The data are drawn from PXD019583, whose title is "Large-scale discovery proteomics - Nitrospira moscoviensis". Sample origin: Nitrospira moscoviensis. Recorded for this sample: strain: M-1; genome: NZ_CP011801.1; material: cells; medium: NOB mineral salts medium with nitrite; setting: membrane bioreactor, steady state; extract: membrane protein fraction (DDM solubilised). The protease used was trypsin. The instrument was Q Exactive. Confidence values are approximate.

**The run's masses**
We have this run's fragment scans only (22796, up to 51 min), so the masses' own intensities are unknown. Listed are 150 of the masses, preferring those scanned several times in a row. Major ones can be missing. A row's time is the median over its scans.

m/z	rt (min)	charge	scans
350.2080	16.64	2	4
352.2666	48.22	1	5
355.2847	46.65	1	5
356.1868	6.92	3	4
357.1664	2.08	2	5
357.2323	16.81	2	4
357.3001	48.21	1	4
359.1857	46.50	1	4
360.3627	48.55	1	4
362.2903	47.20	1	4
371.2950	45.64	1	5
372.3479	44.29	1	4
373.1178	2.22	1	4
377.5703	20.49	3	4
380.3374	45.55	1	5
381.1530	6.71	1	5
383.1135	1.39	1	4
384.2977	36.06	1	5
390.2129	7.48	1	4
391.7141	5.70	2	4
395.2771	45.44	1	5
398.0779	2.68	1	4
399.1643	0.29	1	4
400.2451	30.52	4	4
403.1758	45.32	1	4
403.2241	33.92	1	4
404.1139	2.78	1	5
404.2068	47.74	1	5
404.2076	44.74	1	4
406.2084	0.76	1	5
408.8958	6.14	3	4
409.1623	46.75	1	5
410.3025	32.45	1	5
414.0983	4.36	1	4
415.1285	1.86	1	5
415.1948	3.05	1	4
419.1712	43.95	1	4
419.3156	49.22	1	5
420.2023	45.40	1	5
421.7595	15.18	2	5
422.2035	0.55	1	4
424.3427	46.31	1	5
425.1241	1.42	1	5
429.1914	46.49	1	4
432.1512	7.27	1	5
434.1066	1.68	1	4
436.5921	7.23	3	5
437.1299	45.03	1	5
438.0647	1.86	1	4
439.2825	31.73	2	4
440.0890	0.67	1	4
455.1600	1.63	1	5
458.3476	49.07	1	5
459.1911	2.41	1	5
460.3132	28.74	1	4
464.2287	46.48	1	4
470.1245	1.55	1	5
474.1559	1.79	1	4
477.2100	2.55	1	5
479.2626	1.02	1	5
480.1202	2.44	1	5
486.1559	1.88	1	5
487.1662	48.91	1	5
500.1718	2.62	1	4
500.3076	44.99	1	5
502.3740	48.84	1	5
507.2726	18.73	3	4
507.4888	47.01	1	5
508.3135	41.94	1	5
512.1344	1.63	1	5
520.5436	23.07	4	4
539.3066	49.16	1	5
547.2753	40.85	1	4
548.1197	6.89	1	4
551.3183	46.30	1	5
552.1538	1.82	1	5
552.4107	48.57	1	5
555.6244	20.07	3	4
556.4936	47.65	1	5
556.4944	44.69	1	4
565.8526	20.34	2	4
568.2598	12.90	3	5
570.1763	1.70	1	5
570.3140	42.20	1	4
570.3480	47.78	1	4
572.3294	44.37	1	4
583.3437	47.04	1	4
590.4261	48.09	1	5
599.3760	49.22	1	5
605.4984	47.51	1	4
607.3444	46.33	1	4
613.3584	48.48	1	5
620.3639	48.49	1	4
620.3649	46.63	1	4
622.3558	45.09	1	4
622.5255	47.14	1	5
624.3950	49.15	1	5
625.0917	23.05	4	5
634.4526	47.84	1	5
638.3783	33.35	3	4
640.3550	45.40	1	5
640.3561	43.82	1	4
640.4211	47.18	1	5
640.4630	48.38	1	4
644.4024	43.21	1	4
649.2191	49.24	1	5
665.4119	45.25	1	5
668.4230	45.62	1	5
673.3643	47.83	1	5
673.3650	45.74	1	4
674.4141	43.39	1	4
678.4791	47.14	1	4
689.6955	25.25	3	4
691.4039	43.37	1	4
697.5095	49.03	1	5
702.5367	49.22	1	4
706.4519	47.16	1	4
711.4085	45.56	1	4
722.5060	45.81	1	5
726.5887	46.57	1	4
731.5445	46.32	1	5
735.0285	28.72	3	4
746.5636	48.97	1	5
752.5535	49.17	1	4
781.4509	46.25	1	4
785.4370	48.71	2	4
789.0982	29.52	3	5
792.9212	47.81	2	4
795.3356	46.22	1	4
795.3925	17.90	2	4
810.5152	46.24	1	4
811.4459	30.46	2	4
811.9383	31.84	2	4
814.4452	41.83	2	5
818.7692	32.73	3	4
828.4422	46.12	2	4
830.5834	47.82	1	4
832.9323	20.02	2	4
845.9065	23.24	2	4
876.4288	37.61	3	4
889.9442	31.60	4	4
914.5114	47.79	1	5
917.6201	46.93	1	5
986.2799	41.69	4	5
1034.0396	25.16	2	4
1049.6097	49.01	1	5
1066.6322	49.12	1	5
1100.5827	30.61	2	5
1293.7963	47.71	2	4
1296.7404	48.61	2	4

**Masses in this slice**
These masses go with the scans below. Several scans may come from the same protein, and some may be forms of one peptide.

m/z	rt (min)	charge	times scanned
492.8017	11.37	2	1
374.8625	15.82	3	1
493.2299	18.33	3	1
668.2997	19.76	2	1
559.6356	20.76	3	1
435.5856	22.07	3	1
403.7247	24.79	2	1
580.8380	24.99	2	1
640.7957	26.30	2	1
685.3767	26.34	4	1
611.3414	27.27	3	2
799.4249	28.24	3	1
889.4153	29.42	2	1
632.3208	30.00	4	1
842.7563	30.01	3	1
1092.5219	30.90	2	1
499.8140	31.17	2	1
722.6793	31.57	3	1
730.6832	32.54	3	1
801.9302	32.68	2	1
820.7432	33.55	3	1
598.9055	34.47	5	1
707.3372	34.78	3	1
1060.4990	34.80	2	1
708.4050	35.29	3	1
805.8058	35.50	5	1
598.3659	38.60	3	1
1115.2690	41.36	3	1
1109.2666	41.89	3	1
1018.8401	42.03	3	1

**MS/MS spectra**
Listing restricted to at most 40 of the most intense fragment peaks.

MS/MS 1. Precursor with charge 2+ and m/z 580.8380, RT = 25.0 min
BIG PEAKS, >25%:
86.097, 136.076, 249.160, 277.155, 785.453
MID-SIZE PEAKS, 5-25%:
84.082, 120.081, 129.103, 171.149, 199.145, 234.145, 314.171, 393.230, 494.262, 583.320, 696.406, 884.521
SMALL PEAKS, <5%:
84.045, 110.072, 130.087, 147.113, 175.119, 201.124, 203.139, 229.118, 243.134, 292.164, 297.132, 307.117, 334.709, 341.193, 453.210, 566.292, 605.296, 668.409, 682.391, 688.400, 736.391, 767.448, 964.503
Peptide call: YLVPSRELLA (55%); or none of these (45%)
Protein: Putative Nitrite oxidoreductase, beta subunit (NITMOv2_4533, A0A0K2GJX9), if the peptide is right
Marked peaks:
- 249.16: a(2)
- 277.16: b(2)
- 785.45: y(7)
- 136.08: imm Y
- 86.10: imm L/I
- 884.52: y(8)
- 696.41: int(PSRELL)
- 393.23: y(7)^2
- 583.32: int(PSREL)
- 84.05: imm E-H2O
- 203.14: y(2)
- 688.40: y(6)
- 767.45: y(7)-H2O
- 243.13: int(EL)
- 341.19: int(PSR)

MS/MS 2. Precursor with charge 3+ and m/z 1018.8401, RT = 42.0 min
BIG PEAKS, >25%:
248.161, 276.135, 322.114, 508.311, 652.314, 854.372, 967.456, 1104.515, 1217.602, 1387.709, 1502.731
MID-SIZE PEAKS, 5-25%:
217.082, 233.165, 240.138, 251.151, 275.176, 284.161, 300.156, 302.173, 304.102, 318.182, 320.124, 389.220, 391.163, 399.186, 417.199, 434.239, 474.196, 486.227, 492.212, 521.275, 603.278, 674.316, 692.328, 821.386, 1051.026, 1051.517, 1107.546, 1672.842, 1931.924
Peptide call: no peptide assigned

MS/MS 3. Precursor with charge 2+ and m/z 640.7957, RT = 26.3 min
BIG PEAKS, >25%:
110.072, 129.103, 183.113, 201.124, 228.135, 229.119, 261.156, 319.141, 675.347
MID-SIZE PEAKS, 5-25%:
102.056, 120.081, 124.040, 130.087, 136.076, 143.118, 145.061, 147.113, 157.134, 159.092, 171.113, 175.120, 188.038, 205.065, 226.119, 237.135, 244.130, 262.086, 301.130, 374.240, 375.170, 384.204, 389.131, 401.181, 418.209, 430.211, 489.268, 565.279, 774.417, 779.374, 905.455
Peptide call: LDSGEDVFVHY (99%)
Protein: DNA-binding transcriptional repressor (cspE, A0A0K2GBE9)
Marked peaks:
- 319.14: y(2)
- 110.07: imm H
- 229.12: b(2)
- 201.12: a(2)
- 120.08: imm F
- 136.08: imm Y
- 301.13: y(2)-H2O
- 418.21: y(3)
- 565.28: y(4)
- 102.06: imm E
- 389.13: int(DSGE)
- 384.20: int(FVH)
- 779.37: y(6)

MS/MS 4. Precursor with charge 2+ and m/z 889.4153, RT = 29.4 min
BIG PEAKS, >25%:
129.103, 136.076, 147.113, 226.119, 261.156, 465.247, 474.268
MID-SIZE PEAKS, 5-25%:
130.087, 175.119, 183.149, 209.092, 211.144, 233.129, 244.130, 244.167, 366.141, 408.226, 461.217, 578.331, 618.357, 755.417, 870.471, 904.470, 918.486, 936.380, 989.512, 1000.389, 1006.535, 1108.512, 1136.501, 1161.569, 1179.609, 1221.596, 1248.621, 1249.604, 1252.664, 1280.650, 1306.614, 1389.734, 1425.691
Peptide call: (fo)-RFEM(ox)YNDTVLGFNK (85%); or none of these (15%)
Protein: Putative Nitrite oxidoreductase, beta subunit (NITMOv2_4533, A0A0K2GJX9)
Marked peaks:
- 129.10: y(1)-H2O
- 261.16: y(2)
- 136.08: imm Y
- 147.11: y(1)
- 465.25: y(4)
- 244.13: y(2)-NH3
- 130.09: y(1)-NH3
- 1306.61: b(11)-CH4SO
- 408.23: y(3)
- 578.33: y(5)
- 1136.50: b(9)-CH4SO
- 989.51: y(9)-H2O
- 1000.39: b(7)
- 461.22: b(3)

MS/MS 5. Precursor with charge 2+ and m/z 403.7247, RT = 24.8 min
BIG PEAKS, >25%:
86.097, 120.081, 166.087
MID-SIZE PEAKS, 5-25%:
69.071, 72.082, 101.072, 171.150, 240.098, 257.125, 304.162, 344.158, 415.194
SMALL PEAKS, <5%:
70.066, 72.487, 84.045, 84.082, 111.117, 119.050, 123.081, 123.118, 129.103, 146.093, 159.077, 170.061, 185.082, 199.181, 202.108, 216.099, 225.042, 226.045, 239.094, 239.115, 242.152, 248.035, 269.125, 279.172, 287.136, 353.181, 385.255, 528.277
Peptide call: ASQQIIF (95%)
Protein: Putative Nitrite oxidoreductase, beta subunit (NITMOv2_4533, A0A0K2GJX9)
Marked peaks:
- 86.10: imm L/I
- 120.08: imm F
- 166.09: y(1)
- 101.07: imm Q
- 415.19: b(4)
- 257.13: int(QQ)
- 344.16: int(SQQ)
- 287.14: b(3)
- 269.13: b(3)-H2O
- 84.05: imm Q-NH3
- 528.28: b(5)
- 216.10: int(SQ)
- 242.15: int(QI)
- 159.08: b(2)
- 279.17: y(2)

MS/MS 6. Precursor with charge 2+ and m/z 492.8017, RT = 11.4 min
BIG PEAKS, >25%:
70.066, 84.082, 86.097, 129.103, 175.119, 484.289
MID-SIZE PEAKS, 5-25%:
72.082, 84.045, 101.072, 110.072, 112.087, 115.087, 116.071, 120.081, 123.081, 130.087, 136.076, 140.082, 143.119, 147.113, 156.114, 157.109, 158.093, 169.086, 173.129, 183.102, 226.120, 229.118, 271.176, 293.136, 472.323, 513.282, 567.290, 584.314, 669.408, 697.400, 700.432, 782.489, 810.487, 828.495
Peptide call: RQVEALLR (99%)
Protein: Ornithine carbamoyltransferase (argF, A0A0K2G776)
Marked peaks:
- 86.10: imm L/I
- 175.12: y(1)
- 484.29: prec-NH3^2
- 697.40: b(6)
- 157.11: y(1)-H2O
- 72.08: imm V
- 229.12: int(VE)
- 158.09: y(1)-NH3
- 584.31: b(5)
- 112.09: imm R-NH3
- 810.49: b(7)
- 271.18: y(2)-NH3
- 828.50: y(7)
- 669.41: a(6)
- 782.49: a(7)
- 700.43: y(6)
- 513.28: b(4)
- 472.32: y(4)
- 567.29: b(5)-NH3
- 84.05: imm E-H2O
- 101.07: imm Q

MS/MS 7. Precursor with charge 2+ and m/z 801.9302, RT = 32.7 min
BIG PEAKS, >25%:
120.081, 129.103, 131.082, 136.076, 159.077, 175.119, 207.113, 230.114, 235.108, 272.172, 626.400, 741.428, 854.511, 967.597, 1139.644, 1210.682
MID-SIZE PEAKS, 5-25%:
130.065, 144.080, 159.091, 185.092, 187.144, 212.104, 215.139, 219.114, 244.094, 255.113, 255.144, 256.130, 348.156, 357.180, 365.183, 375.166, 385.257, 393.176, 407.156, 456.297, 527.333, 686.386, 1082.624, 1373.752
Peptide call: SAAYAGDLLDVAAIPR (99%)
Protein: Ornithine carbamoyltransferase (argF, A0A0K2G776)
Marked peaks:
- 136.08: imm Y
- 230.11: b(3)
- 1139.64: y(11)
- 159.08: b(2)
- 272.17: y(2)
- 626.40: y(6)
- 1210.68: y(12)
- 741.43: y(7)
- 854.51: y(8)
- 967.60: y(9)
- 235.11: int(AY)
- 175.12: y(1)
- 207.11: int(AY-CO)
- 131.08: a(2)
- 527.33: y(5)
- 365.18: a(4)
- 212.10: b(3)-H2O
- 456.30: y(4)
- 1082.62: y(10)
- 255.14: y(2)-NH3
- 385.26: y(3)
- 407.16: int(YAGD)
- 1373.75: y(13)
- 393.18: b(4)
- 375.17: b(4)-H2O
- 244.09: int(AGD)
- 357.18: int(AGDL)

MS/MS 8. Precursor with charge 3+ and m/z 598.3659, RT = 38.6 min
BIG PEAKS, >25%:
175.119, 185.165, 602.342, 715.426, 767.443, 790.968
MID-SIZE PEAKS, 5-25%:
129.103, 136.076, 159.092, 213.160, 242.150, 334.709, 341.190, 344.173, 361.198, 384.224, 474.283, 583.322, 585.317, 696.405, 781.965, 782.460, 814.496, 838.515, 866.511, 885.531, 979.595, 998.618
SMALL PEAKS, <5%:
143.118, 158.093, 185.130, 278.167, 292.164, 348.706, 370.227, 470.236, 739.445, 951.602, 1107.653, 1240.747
Peptide call: LVPSRELLAVLQLWR (99%)
Protein: Putative Nitrite oxidoreductase, beta subunit (NITMOv2_4533, A0A0K2GJX9)
Marked peaks:
- 790.97: y(13)^2
- 185.17: a(2)
- 715.43: y(5)
- 602.34: y(4)
- 175.12: y(1)
- 213.16: b(2)
- 474.28: y(3)
- 885.53: y(7)
- 814.50: y(6)
- 979.60: b(9)
- 361.20: y(2)
- 696.41: int(PSRELL)
- 344.17: y(2)-NH3
- 159.09: imm W
- 242.15: int(LQ)
- 583.32: int(PSREL)
- 782.46: y(13)-NH3^2
- 585.32: y(4)-NH3
- 781.97: y(13)-H2O^2
- 998.62: y(8)
- 185.13: int(LA)
- 158.09: y(1)-NH3
- 1240.75: y(10)
- 951.60: a(9)
- 470.24: int(PSRE)

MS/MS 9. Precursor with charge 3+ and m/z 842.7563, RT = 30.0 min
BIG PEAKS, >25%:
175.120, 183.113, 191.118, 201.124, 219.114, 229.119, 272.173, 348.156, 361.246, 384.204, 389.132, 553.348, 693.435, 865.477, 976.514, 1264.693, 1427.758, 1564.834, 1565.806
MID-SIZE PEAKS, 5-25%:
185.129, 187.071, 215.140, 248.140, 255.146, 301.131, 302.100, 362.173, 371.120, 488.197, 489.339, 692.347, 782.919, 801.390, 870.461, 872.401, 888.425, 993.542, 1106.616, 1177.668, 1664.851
Peptide call: LDSGEDVFVHYSALQGDGFKTLK (99%)
Protein: DNA-binding transcriptional repressor (cspE, A0A0K2GBE9)
Marked peaks:
- 229.12: b(2)
- 201.12: a(2)
- 865.48: y(8)
- 389.13: int(DSGE)
- 361.25: y(3)
- 1427.76: y(13)
- 693.44: y(6)
- 1264.69: y(12)
- 1564.83: y(14)
- 976.51: y(9)-NH3
- 384.20: int(FVH)
- 301.13: int(HY)
- 489.34: y(4)
- 782.92: y(14)^2
- 362.17: int(DVF)
- 1106.62: y(10)
- 187.07: int(GE)
- 1177.67: y(11)
- 302.10: int(GED)
- 185.13: int(AL)
- 993.54: y(9)
- 215.14: int(TL)

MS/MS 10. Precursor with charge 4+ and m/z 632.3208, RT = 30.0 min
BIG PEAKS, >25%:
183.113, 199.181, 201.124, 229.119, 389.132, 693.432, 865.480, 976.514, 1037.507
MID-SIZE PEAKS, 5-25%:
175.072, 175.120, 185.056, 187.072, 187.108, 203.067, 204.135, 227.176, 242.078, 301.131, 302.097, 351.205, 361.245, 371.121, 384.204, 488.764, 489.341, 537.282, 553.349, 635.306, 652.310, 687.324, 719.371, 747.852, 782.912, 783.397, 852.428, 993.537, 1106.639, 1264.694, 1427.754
Same neutral mass as scan 9, at another charge and at about the same time. The peaks in common include scan 9's y(3), y(4), y(6), y(8), y(9), y(12), y(13) and y(14)^2.
Peptide call: LDSGEDVFVHYSALQGDGFKTLK (90%)
Protein: DNA-binding transcriptional repressor (cspE, A0A0K2GBE9)
Marked peaks:
- 201.12: a(2)
- 229.12: b(2)
- 865.48: y(8)
- 693.43: y(6)
- 976.51: y(9)-NH3
- 389.13: int(DSGE)
- 361.25: y(3)
- 384.20: int(FVH)
- 302.10: int(GED)
- 1427.75: y(13)
- 1264.69: y(12)
- 488.76: y(9)-NH3^2
- 489.34: y(4)
- 782.91: y(14)^2
- 993.54: y(9)

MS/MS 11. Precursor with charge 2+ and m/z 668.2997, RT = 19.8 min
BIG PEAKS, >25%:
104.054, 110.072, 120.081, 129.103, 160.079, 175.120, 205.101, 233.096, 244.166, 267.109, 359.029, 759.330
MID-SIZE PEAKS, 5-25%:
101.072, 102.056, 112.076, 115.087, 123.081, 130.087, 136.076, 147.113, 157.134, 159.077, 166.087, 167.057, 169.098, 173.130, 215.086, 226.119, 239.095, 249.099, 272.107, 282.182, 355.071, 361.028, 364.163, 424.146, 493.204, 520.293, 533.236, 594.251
Peptide call: MTGSSLPEHETF (80%); or none of these (20%)
Protein: Putative Nitrite oxidoreductase, beta subunit (NITMOv2_4533, A0A0K2GJX9), if the peptide is right
Marked peaks:
- 104.05: imm M
- 205.10: a(2)
- 110.07: imm H
- 759.33: y(6)
- 120.08: imm F
- 233.10: b(2)
- 493.20: int(PEHE)
- 533.24: y(4)
- 364.16: int(PEH)
- 272.11: b(3)-H2O
- 594.25: int(PEHET)
- 166.09: y(1)
- 215.09: b(2)-H2O
- 102.06: imm E

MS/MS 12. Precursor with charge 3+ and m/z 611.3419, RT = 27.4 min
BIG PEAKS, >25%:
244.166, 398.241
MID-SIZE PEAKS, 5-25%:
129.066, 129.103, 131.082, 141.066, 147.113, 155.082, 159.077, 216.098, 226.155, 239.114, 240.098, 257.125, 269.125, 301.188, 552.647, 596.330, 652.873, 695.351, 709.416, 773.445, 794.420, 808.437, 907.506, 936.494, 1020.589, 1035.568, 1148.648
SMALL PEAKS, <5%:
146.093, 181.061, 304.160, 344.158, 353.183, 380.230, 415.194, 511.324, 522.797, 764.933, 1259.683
Peptide call: ASQQIIFRYDVIPGPK (99%)
Protein: Putative Nitrite oxidoreductase, beta subunit (NITMOv2_4533, A0A0K2GJX9)
Marked peaks:
- 398.24: y(4)
- 244.17: y(2)
- 301.19: y(3)
- 652.87: y(11)^2
- 226.16: y(2)-H2O
- 131.08: a(2)
- 709.42: y(12)^2
- 596.33: y(10)^2
- 159.08: b(2)
- 773.45: y(13)^2
- 129.10: y(1)-H2O
- 216.10: int(SQ)
- 155.08: int(PG)
- 269.13: b(3)-H2O
- 147.11: y(1)
- 257.13: int(QQ)
- 141.07: b(2)-H2O
- 380.23: y(4)-H2O
- 511.32: y(5)
- 415.19: b(4)
- 764.93: y(13)-NH3^2
- 344.16: int(SQQ)
- 522.80: y(9)^2

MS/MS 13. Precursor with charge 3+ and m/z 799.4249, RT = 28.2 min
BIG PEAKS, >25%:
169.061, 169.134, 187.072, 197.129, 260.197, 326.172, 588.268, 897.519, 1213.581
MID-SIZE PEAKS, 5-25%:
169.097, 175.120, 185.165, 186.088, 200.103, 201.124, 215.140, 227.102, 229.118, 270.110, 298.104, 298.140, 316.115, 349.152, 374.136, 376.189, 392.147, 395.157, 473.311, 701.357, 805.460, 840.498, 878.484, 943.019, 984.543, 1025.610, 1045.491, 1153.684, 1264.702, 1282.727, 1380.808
Peptide call: EGEPVEFDIVQGAKGPQAANVLK (99%)
Protein: DNA-binding transcriptional repressor (cspE, A0A0K2GBE9)
Marked peaks:
- 169.06: b(2)-H2O
- 897.52: y(9)
- 326.17: int(EPV)
- 187.07: b(2)
- 588.27: int(PVEFD)
- 260.20: y(2)
- 1153.68: y(12)
- 840.50: y(8)
- 392.15: int(EFD)
- 298.10: b(3)-H2O
- 395.16: b(4)-H2O
- 943.02: y(18)^2
- 701.36: int(PVEFDI)
- 376.19: int(VEF)
- 878.48: y(17)^2
- 374.14: int(EFD-H2O)
- 1380.81: y(14)
- 1264.70: y(13)-NH3
- 1025.61: y(10)
- 473.31: y(4)
- 316.12: b(3)

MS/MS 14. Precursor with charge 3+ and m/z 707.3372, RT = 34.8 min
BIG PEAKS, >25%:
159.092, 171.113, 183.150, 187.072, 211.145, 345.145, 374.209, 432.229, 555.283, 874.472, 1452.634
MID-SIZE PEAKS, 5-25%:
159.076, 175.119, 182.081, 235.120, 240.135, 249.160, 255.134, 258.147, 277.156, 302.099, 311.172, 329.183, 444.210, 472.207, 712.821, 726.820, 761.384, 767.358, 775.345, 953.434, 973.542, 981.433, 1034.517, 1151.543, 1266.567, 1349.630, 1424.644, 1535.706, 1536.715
Peptide call: IGEDGLWAEDRWHPLYY (99%)
Protein: Putative Nitrite oxidoreductase, beta subunit (NITMOv2_4533, A0A0K2GJX9)
Marked peaks:
- 345.15: y(2)
- 171.11: b(2)
- 374.21: int(PLY)
- 159.09: imm W
- 555.28: y(4)
- 1349.63: y(10)
- 302.10: int(GED)
- 1536.72: y(11) isotope
- 444.21: a(5)
- 1535.71: y(11)
- 182.08: y(1)
- 953.43: b(9)-H2O
- 472.21: b(5)
- 1034.52: y(7)

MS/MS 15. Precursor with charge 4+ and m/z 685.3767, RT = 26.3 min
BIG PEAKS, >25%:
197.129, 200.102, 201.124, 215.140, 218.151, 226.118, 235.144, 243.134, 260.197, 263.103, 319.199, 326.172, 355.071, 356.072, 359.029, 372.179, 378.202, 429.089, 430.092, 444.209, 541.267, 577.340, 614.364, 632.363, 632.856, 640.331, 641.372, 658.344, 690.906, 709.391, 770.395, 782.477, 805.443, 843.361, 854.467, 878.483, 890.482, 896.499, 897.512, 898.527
Relative to scan 13, this peptide measures about 342.22 Da heavier. Shared peaks include scan 13's y(2), y(9) and y(17)^2. Shifted by that mass: scan 13's b(3) to 658.34 (b(6) here).
Peptide call: TLKEGEPVEFDIVQGAKGPQAANVLK (90%)
Protein: DNA-binding transcriptional repressor (cspE, A0A0K2GBE9)
Marked peaks:
- 897.51: y(9)
- 215.14: b(2)
- 658.34: b(6)
- 632.86: y(13)-NH3^2
- 690.91: y(14)^2
- 260.20: y(2)
- 444.21: int(KEGE)
- 641.37: y(13)^2
- 640.33: b(6)-H2O
- 577.34: y(12)^2
- 378.20: b(7)^2
- 854.47: b(8)
- 326.17: int(EPV)
- 878.48: y(17)^2
- 197.13: b(2)-H2O

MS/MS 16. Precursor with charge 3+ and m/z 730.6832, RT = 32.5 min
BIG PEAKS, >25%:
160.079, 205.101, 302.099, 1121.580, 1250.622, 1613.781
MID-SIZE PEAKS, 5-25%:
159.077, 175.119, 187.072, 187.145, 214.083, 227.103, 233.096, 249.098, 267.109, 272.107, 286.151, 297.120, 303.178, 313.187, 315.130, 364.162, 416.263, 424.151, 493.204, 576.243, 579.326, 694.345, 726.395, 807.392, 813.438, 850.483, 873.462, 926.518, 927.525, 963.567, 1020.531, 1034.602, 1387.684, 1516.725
Peptide call: MTGSSLPEHETFFFYLQR (99%)
Protein: Putative Nitrite oxidoreductase, beta subunit (NITMOv2_4533, A0A0K2GJX9)
Marked peaks:
- 205.10: a(2)
- 1121.58: y(8)
- 1613.78: y(12)
- 1250.62: y(9)
- 873.46: y(6)
- 175.12: y(1)
- 726.40: y(5)
- 579.33: y(4)
- 233.10: b(2)
- 1020.53: y(7)
- 267.11: int(EH)
- 807.39: y(12)^2
- 159.08: int(TG)
- 1387.68: y(10)
- 694.35: y(10)^2
- 364.16: int(PEH)
- 416.26: y(3)
- 493.20: int(PEHE)
- 272.11: b(3)-H2O
- 249.10: int(EH-H2O)
- 227.10: int(PE)
- 1516.73: y(11)
- 303.18: y(2)
- 286.15: y(2)-NH3

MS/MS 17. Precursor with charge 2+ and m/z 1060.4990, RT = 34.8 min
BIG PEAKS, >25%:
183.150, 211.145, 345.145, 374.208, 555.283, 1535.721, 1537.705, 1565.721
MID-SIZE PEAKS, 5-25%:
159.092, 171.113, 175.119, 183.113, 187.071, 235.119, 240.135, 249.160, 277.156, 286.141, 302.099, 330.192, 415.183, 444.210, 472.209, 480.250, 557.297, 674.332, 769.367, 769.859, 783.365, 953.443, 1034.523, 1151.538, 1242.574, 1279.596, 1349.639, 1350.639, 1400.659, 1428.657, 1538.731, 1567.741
The same neutral mass as scan 14, in a different charge state and at about the same time. Recurring here: scan 14's b(2), b(5), y(2), y(4), y(7), y(10) and y(11).
Peptide call: IGEDGLWAEDRWHPLYY (99%)
Protein: Putative Nitrite oxidoreductase, beta subunit (NITMOv2_4533, A0A0K2GJX9)
Marked peaks:
- 345.15: y(2)
- 1565.72: b(13)
- 374.21: int(PLY)
- 555.28: y(4)
- 1535.72: y(11)
- 1350.64: y(10) isotope
- 1349.64: y(10)
- 444.21: a(5)
- 159.09: imm W
- 783.37: b(13)^2
- 286.14: int(DGL)
- 1034.52: y(7)
- 171.11: b(2)
- 472.21: b(5)
- 302.10: int(GED)
- 1428.66: b(12)
- 1400.66: a(12)
- 1242.57: b(11)
- 480.25: int(RWH)
- 415.18: b(4)
- 953.44: b(9)-H2O

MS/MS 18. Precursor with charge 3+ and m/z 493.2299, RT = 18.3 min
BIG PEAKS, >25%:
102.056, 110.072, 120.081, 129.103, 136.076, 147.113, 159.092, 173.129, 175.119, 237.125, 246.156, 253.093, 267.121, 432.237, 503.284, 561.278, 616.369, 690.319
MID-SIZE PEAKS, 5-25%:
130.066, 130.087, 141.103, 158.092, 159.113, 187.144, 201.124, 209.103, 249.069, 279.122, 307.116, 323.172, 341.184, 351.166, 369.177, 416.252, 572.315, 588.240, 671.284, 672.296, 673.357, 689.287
Peptide call: TYDHATVEEWAR (99%)
Protein: Ornithine carbamoyltransferase (argF, A0A0K2G776)
Marked peaks:
- 175.12: y(1)
- 110.07: imm H
- 136.08: imm Y
- 432.24: y(3)
- 159.09: imm W
- 102.06: imm E
- 561.28: y(4)
- 690.32: y(5)
- 237.13: a(2)
- 246.16: y(2)
- 253.09: int(DH)
- 173.13: int(TV-CO)
- 201.12: int(TV)
- 671.28: b(6)-H2O
- 689.29: b(6)
- 588.24: b(5)
- 158.09: y(1)-NH3
- 209.10: int(HA)

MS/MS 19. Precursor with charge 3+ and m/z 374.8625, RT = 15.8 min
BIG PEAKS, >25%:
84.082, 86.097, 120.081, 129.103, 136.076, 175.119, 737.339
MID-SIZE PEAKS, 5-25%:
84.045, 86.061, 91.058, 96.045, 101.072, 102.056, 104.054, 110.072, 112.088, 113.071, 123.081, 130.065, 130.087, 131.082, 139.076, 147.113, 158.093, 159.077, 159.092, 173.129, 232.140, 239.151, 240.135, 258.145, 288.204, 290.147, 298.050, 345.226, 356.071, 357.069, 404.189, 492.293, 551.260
Peptide call: GTVKWFNDR (99%)
Protein: DNA-binding transcriptional repressor (cspE, A0A0K2GBE9)
Marked peaks:
- 120.08: imm F
- 84.08: imm K-NH3
- 175.12: y(1)
- 737.34: y(5)
- 131.08: a(2)
- 551.26: y(4)
- 404.19: y(3)
- 258.15: b(3)
- 159.08: b(2)
- 159.09: imm W
- 240.14: b(3)-H2O
- 158.09: y(1)-NH3
- 290.15: y(2)
- 112.09: imm R-NH3

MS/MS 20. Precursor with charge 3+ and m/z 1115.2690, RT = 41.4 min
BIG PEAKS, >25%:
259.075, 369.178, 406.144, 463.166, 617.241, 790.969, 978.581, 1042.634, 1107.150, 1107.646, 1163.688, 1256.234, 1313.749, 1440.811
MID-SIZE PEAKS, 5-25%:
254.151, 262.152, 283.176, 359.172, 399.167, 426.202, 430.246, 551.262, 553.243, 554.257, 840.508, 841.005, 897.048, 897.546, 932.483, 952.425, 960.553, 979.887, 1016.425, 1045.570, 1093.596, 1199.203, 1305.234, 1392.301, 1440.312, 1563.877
Peptide call: Q(deam)MFGPGVDNAIEKYLVPSRELLAVLQLWR (70%); or QMFGPGVDNAIEKYLVPSRELLAVLQLWR picked at isotope +1 (20%)
Protein: Putative Nitrite oxidoreductase, beta subunit (NITMOv2_4533, A0A0K2GJX9)
Marked peaks, assuming the first:
- 790.97: y(13)^2
- 1313.75: y(22)^2
- 1107.65: y(18)^2 isotope
- 1256.23: y(21)^2
- 1440.81: y(25)^2 isotope
- 369.18: int(PGVD)
- 978.58: y(16)^2
- 1163.69: y(19)^2
- 1107.15: y(18)^2
- 1042.63: y(17)^2
- 1440.31: y(25)^2
- 841.01: y(14)^2 isotope
- 897.55: y(15)^2 isotope
- 1199.20: y(20)^2
- 554.26: int(PGVDNA)
- 840.51: y(14)^2
- 897.05: y(15)^2
- 1305.23: y(22)-NH3^2
- 359.17: int(FGPG)
- 254.15: int(PGV)

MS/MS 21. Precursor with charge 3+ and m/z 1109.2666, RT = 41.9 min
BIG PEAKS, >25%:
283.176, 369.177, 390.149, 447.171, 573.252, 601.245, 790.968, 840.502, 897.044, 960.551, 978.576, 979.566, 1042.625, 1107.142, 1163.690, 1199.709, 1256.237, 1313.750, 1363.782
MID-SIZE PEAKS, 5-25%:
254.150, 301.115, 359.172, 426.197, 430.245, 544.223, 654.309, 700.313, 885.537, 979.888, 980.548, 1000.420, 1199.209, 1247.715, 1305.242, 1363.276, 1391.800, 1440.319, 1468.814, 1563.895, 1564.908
Peptide call: (pyro)-QMFGPGVDNAIEKYLVPSRELLAVLQLWR (99%)
Protein: Putative Nitrite oxidoreductase, beta subunit (NITMOv2_4533, A0A0K2GJX9)
Marked peaks:
- 1313.75: y(22)^2
- 790.97: y(13)^2
- 447.17: b(4)
- 1107.14: y(18)^2
- 601.25: b(6)
- 1256.24: y(21)^2
- 1163.69: y(19)^2
- 978.58: y(16)^2
- 390.15: b(3)
- 1199.71: y(20)^2 isotope
- 369.18: int(PGVD)
- 1042.63: y(17)^2
- 840.50: y(14)^2
- 897.04: y(15)^2
- 573.25: a(6)
- 1363.78: y(23)^2 isotope
- 1199.21: y(20)^2
- 1000.42: b(10)
- 1440.32: y(25)^2
- 1564.91: y(13)-NH3 isotope
- 359.17: int(FGPG)
- 1563.90: y(13)-NH3
- 544.22: b(5)
- 301.12: int(DNA)
- 1363.28: y(23)^2
- 700.31: b(7)
- 254.15: int(PGV)
- 885.54: y(7)
- 1468.81: y(26)^2
- 1247.72: y(21)-NH3^2

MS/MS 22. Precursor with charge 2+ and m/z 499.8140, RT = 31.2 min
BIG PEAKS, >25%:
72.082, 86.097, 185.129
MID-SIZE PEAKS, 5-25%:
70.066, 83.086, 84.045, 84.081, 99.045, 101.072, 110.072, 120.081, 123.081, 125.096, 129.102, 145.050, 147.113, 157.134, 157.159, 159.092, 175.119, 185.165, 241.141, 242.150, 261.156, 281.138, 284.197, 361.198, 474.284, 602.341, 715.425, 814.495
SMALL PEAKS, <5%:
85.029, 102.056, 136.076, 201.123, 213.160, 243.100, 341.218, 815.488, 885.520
Relative to scan 8, the neutral mass is about 794.46 Da lighter. The peaks in common include scan 8's y(1), y(2), y(3), y(4), y(5) and y(6). Moved by the same mass: scan 8's b(9) to 185.13 (b(2) here).
Peptide call: LAVLQLWR (99%)
Protein: Putative Nitrite oxidoreductase, beta subunit (NITMOv2_4533, A0A0K2GJX9)
Marked peaks:
- 86.10: imm L/I
- 72.08: imm V
- 185.13: b(2)
- 157.13: a(2)
- 715.43: y(5)
- 175.12: y(1)
- 602.34: y(4)
- 814.50: y(6)
- 185.17: int(VL-CO)
- 84.05: imm Q-NH3
- 474.28: y(3)
- 101.07: imm Q
- 361.20: y(2)
- 284.20: b(3)
- 159.09: imm W
- 242.15: int(LQ)
- 341.22: int(VLQ)
- 213.16: int(VL)

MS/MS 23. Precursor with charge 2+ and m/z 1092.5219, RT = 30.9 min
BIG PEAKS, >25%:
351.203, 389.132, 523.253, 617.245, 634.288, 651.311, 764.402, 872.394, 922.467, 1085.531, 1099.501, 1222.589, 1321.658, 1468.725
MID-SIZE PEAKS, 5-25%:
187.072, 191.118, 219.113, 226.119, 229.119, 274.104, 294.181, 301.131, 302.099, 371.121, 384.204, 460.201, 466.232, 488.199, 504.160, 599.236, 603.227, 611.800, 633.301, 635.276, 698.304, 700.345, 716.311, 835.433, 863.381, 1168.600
Relative to scan 9, this peptide measures about 342.22 Da lighter. Shared peaks include scan 9's b(2). Shifted by that mass: that scan's y(8) to 523.25 (y(5) here), y(9) to 651.31 (y(6) here), y(10) to 764.40 (y(7) here), y(11) to 835.43 (y(8) here), y(12) to 922.47 (y(9) here).
Peptide call: LDSGEDVFVHYSALQGDGFK (99%)
Protein: DNA-binding transcriptional repressor (cspE, A0A0K2GBE9)
Marked peaks:
- 351.20: y(3)
- 1222.59: y(11)
- 922.47: y(9)
- 1085.53: y(10)
- 523.25: y(5)
- 389.13: int(DSGE)
- 634.29: y(6)-NH3
- 617.25: b(6)
- 1321.66: y(12)
- 1468.73: y(13)
- 764.40: y(7)
- 1099.50: b(10)
- 651.31: y(6)
- 716.31: b(7)
- 302.10: int(GED)
- 466.23: y(4)
- 599.24: b(6)-H2O
- 301.13: int(HY)
- 274.10: int(SGE)
- 835.43: y(8)
- 229.12: b(2)
- 384.20: int(FVH)
- 611.80: y(11)^2
- 633.30: y(6)-H2O
- 187.07: int(GE)
- 863.38: b(8)
- 698.30: b(7)-H2O
- 294.18: y(2)

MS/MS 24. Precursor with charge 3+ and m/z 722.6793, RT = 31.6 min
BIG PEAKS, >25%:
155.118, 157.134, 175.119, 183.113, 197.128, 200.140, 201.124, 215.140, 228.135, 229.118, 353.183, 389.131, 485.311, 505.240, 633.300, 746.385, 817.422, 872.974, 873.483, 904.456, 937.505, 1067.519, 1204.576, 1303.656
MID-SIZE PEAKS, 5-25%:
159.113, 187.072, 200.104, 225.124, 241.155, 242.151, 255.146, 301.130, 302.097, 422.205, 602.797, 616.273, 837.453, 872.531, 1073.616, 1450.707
Compared with scan 23, this peptide measures about 18.01 Da lighter. Shared peaks include that scan's b(2). Moved by the same mass: that scan's y(5) to 505.24, y(6) to 633.30, y(7) to 746.39, y(8) to 817.42, y(9) to 904.46.
Peptide call: LDSGEDVFVHYSALQGD(-h2o)GFK (85%); or none of these (15%)
Protein: DNA-binding transcriptional repressor (cspE, A0A0K2GBE9)
Marked peaks:
- 201.12: a(2)
- 1067.52: y(10)
- 229.12: b(2)
- 1204.58: y(11)
- 904.46: y(9)
- 505.24: y(5)
- 389.13: int(DSGE)
- 633.30: y(6)
- 746.39: y(7)
- 817.42: y(8)
- 1303.66: y(12)
- 602.80: y(11)^2
- 616.27: y(6)-NH3
- 242.15: int(LQ)
- 187.07: int(GE)
- 302.10: int(GED)
- 1450.71: y(13)
- 301.13: int(HY)

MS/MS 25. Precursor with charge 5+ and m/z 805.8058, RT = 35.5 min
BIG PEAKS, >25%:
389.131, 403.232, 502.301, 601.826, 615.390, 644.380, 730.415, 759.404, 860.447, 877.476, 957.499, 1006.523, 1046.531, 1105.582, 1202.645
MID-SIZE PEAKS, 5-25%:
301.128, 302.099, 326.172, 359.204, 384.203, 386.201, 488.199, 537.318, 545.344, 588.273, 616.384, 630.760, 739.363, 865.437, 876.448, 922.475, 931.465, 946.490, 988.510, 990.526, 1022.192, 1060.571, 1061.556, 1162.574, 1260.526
Peptide call: LDSGEDVFVHYSALQGDGFKTLKEGEPVEFDIVQGAK (60%); or none of these (40%)
Protein: DNA-binding transcriptional repressor (cspE, A0A0K2GBE9), if the peptide is right
Marked peaks:
- 1006.52: y(9)
- 1202.65: y(11)
- 860.45: y(8)-NH3
- 877.48: y(8)
- 502.30: y(5)
- 730.42: y(7)
- 601.83: y(11)^2
- 403.23: y(4)
- 615.39: y(6)
- 389.13: int(DSGE)
- 1105.58: y(10)
- 386.20: y(4)-NH3
- 384.20: int(FVH)
- 302.10: int(GED)
- 988.51: y(9)-H2O
- 326.17: int(EPV)

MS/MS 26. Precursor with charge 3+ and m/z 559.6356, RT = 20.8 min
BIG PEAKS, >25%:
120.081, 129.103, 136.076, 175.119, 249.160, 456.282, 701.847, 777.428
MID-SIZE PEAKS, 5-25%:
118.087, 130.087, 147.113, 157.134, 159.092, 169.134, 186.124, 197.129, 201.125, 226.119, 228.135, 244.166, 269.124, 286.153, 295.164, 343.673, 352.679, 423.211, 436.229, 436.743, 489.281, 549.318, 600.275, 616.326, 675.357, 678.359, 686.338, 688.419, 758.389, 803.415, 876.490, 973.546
Peptide call: ERHPPSPVVELFNR (99%)
Protein: SGNH hydrolase-type esterase domain-containing protein (NITMOv2_0347, A0A0K2G773)
Marked peaks:
- 175.12: y(1)
- 777.43: y(6)
- 120.08: imm F
- 423.21: b(3)
- 678.36: y(5)
- 686.34: b(6)-H2O
- 549.32: y(4)
- 343.67: b(6)-H2O^2
- 286.15: b(2)
- 973.55: y(8)
- 352.68: b(6)^2
- 436.23: y(3)
- 269.12: b(2)-NH3
- 876.49: y(7)

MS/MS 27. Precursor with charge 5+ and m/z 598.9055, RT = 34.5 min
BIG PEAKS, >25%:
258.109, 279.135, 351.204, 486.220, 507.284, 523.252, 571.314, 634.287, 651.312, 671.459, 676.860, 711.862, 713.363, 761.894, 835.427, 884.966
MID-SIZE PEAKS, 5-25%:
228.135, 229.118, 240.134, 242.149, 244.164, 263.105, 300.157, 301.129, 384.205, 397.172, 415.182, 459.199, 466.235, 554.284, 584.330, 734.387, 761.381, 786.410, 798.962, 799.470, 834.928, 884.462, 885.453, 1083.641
Peptide call: KGFGFIRLDSGEDVFVHYSALQGDGFK picked at isotope +1 (90%)
Protein: DNA-binding transcriptional repressor (cspE, A0A0K2GBE9)
Marked peaks:
- 523.25: y(5)
- 634.29: y(6)-NH3
- 351.20: y(3)
- 711.86: b(13)^2
- 835.43: y(8)
- 651.31: y(6)
- 884.97: b(16)^2 isotope
- 761.38: b(14)^2
- 884.46: b(16)^2
- 834.93: b(15)^2
- 459.20: int(HYSA)
- 384.21: int(FVH)
- 466.24: y(4)

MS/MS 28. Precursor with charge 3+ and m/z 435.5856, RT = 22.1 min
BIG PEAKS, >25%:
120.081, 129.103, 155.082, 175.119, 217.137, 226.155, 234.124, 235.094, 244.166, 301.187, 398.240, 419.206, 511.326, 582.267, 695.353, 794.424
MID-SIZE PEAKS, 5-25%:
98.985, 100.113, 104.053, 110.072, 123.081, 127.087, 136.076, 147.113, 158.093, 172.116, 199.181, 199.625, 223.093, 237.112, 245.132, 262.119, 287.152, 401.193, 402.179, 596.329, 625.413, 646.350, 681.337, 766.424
Relative to scan 12, this peptide measures about 527.27 Da lighter. Recurring here: scan 12's y(1), y(2), y(3), y(4), y(5) and y(10)^2.
Peptide call: IFRYDVIPGPK (99%)
Protein: Putative Nitrite oxidoreductase, beta subunit (NITMOv2_4533, A0A0K2GJX9)
Marked peaks:
- 398.24: y(4)
- 695.35: b(5)
- 244.17: y(2)
- 301.19: y(3)
- 794.42: b(6)
- 129.10: y(1)-H2O
- 120.08: imm F
- 155.08: int(PG)
- 511.33: y(5)
- 582.27: int(FRYD)
- 226.16: y(2)-H2O
- 147.11: y(1)
- 596.33: y(10)^2
- 127.09: int(PG-CO)
- 136.08: imm Y
- 766.42: a(6)
- 199.63: y(4)^2

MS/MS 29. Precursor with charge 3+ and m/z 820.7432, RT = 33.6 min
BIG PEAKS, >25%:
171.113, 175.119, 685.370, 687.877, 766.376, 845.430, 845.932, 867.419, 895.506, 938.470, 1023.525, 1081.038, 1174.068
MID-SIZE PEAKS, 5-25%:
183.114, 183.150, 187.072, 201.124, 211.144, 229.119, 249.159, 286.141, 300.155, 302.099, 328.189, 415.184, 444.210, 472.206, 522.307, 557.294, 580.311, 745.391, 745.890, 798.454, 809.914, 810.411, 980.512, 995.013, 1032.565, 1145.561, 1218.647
Against scan 14, this peptide measures about 340.22 Da heavier. Recurring here: scan 14's b(2) and b(5). Shifted by that mass: that scan's y(1) to 522.31 (y(4) here), y(2) to 685.37 (y(5) here), y(4) to 895.51 (y(7) here).
Peptide call: IGEDGLWAEDRWHPLYYAIR (99%)
Protein: Putative Nitrite oxidoreductase, beta subunit (NITMOv2_4533, A0A0K2GJX9)
Marked peaks:
- 895.51: y(7)
- 938.47: y(14)^2
- 175.12: y(1)
- 1174.07: y(19)^2
- 845.93: y(13)^2 isotope
- 1023.53: y(16)^2
- 687.88: y(10)^2
- 171.11: b(2)
- 845.43: y(13)^2
- 685.37: y(5)
- 1081.04: y(17)^2
- 745.89: y(11)^2 isotope
- 745.39: y(11)^2
- 302.10: int(GED)
- 187.07: int(GE)
- 798.45: y(6)
- 444.21: a(5)
- 286.14: int(DGL)
- 183.15: int(PL-CO)
- 472.21: b(5)
- 522.31: y(4)
- 1032.57: y(8)
- 1218.65: y(9)
- 810.41: y(12)^2 isotope
- 211.14: int(PL)
- 995.01: y(15)^2
- 415.18: b(4)
- 809.91: y(12)^2
- 300.16: b(3)
- 1145.56: y(18)^2
Likely co-fragmented peptide: EVVISATKTPVPVEHLTSSVQVITGEYIER [z=4] - b(2) 229.12, b(3) 328.19, y(4) 580.31, y(6) 766.38, y(7) 867.42, y(8) 980.51

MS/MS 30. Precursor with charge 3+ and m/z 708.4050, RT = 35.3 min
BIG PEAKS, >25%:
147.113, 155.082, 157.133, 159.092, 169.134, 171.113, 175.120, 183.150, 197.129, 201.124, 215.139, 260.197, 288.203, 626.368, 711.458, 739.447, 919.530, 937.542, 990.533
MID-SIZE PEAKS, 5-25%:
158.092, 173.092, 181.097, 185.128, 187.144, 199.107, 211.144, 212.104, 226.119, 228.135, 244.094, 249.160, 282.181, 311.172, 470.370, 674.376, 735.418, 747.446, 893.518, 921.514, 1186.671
Peptide call: LGRELGIPTPVNEALTAMIK (90%)
Protein: 2-dehydropantoate 2-reductase (NITMOv2_2466, A0A0K2GDD7)
Marked peaks:
- 739.45: b(7)
- 990.53: y(9)
- 171.11: b(2)
- 147.11: y(1)
- 937.54: b(9)
- 919.53: b(9)-H2O
- 626.37: b(6)
- 260.20: y(2)
- 311.17: int(PVN)
- 747.45: y(7)

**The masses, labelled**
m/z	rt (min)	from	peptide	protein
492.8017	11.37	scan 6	RQVEALLR	argF
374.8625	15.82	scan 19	GTVKWFNDR	cspE
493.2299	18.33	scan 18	TYDHATVEEWAR	argF
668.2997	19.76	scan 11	MTGSSLPEHETF (uncertain)	Putative Nitrite oxidoreductase, beta subunit (A0A0K2GJX9), if the peptide is right
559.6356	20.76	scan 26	ERHPPSPVVELFNR	SGNH hydrolase-type esterase domain-containing protein (A0A0K2G773)
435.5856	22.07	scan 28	IFRYDVIPGPK	Putative Nitrite oxidoreductase, beta subunit (A0A0K2GJX9)
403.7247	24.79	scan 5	ASQQIIF	Putative Nitrite oxidoreductase, beta subunit (A0A0K2GJX9)
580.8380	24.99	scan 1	YLVPSRELLA (uncertain)	Putative Nitrite oxidoreductase, beta subunit (A0A0K2GJX9), if the peptide is right
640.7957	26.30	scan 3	LDSGEDVFVHY	cspE
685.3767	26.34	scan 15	TLKEGEPVEFDIVQGAKGPQAANVLK	cspE
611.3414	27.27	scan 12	ASQQIIFRYDVIPGPK	Putative Nitrite oxidoreductase, beta subunit (A0A0K2GJX9)
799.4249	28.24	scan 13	EGEPVEFDIVQGAKGPQAANVLK	cspE
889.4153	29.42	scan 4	(fo)-RFEM(ox)YNDTVLGFNK	Putative Nitrite oxidoreductase, beta subunit (A0A0K2GJX9)
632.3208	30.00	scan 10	LDSGEDVFVHYSALQGDGFKTLK	cspE
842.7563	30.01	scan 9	LDSGEDVFVHYSALQGDGFKTLK	cspE
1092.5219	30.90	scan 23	LDSGEDVFVHYSALQGDGFK	cspE
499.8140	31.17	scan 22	LAVLQLWR	Putative Nitrite oxidoreductase, beta subunit (A0A0K2GJX9)
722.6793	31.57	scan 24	LDSGEDVFVHYSALQGD(-h2o)GFK	cspE
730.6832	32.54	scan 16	MTGSSLPEHETFFFYLQR	Putative Nitrite oxidoreductase, beta subunit (A0A0K2GJX9)
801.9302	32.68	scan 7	SAAYAGDLLDVAAIPR	argF
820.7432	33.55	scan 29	IGEDGLWAEDRWHPLYYAIR	Putative Nitrite oxidoreductase, beta subunit (A0A0K2GJX9)
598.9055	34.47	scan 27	KGFGFIRLDSGEDVFVHYSALQGDGFK picked at isotope +1	cspE
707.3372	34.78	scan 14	IGEDGLWAEDRWHPLYY	Putative Nitrite oxidoreductase, beta subunit (A0A0K2GJX9)
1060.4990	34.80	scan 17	IGEDGLWAEDRWHPLYY	Putative Nitrite oxidoreductase, beta subunit (A0A0K2GJX9)
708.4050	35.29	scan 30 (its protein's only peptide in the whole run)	LGRELGIPTPVNEALTAMIK	2-dehydropantoate 2-reductase (A0A0K2GDD7) (rests on one peptide)
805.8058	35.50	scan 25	LDSGEDVFVHYSALQGDGFKTLKEGEPVEFDIVQGAK (uncertain)	cspE, if the peptide is right
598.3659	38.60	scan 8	LVPSRELLAVLQLWR	Putative Nitrite oxidoreductase, beta subunit (A0A0K2GJX9)
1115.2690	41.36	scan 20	Q(deam)MFGPGVDNAIEKYLVPSRELLAVLQLWR (uncertain)	Putative Nitrite oxidoreductase, beta subunit (A0A0K2GJX9)
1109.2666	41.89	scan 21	(pyro)-QMFGPGVDNAIEKYLVPSRELLAVLQLWR	Putative Nitrite oxidoreductase, beta subunit (A0A0K2GJX9)
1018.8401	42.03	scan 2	unknown	-

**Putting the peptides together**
- Scans 3, 9, 10, 13, 15, 19, 23, 24 and 27: 7 peptides of DNA-binding transcriptional repressor (cspE, A0A0K2GBE9). These scans cover residues 5-66 of its 72 residues. Scan 25 may belong here too.
- Scans 4, 5, 8, 12, 14, 16, 17, 20, 21, 22, 28 and 29: 10 peptides of Putative Nitrite oxidoreductase, beta subunit (NITMOv2_4533, A0A0K2GJX9). These scans cover residues 167-184, 285-304, 337-381 and 391-404 of its 429 residues. Scans 1 and 11 may belong here too.
- Scans 6, 7 and 18: 3 peptides of Ornithine carbamoyltransferase (argF, A0A0K2G776). These scans cover residues 11-34 and 117-128 of its 325 residues.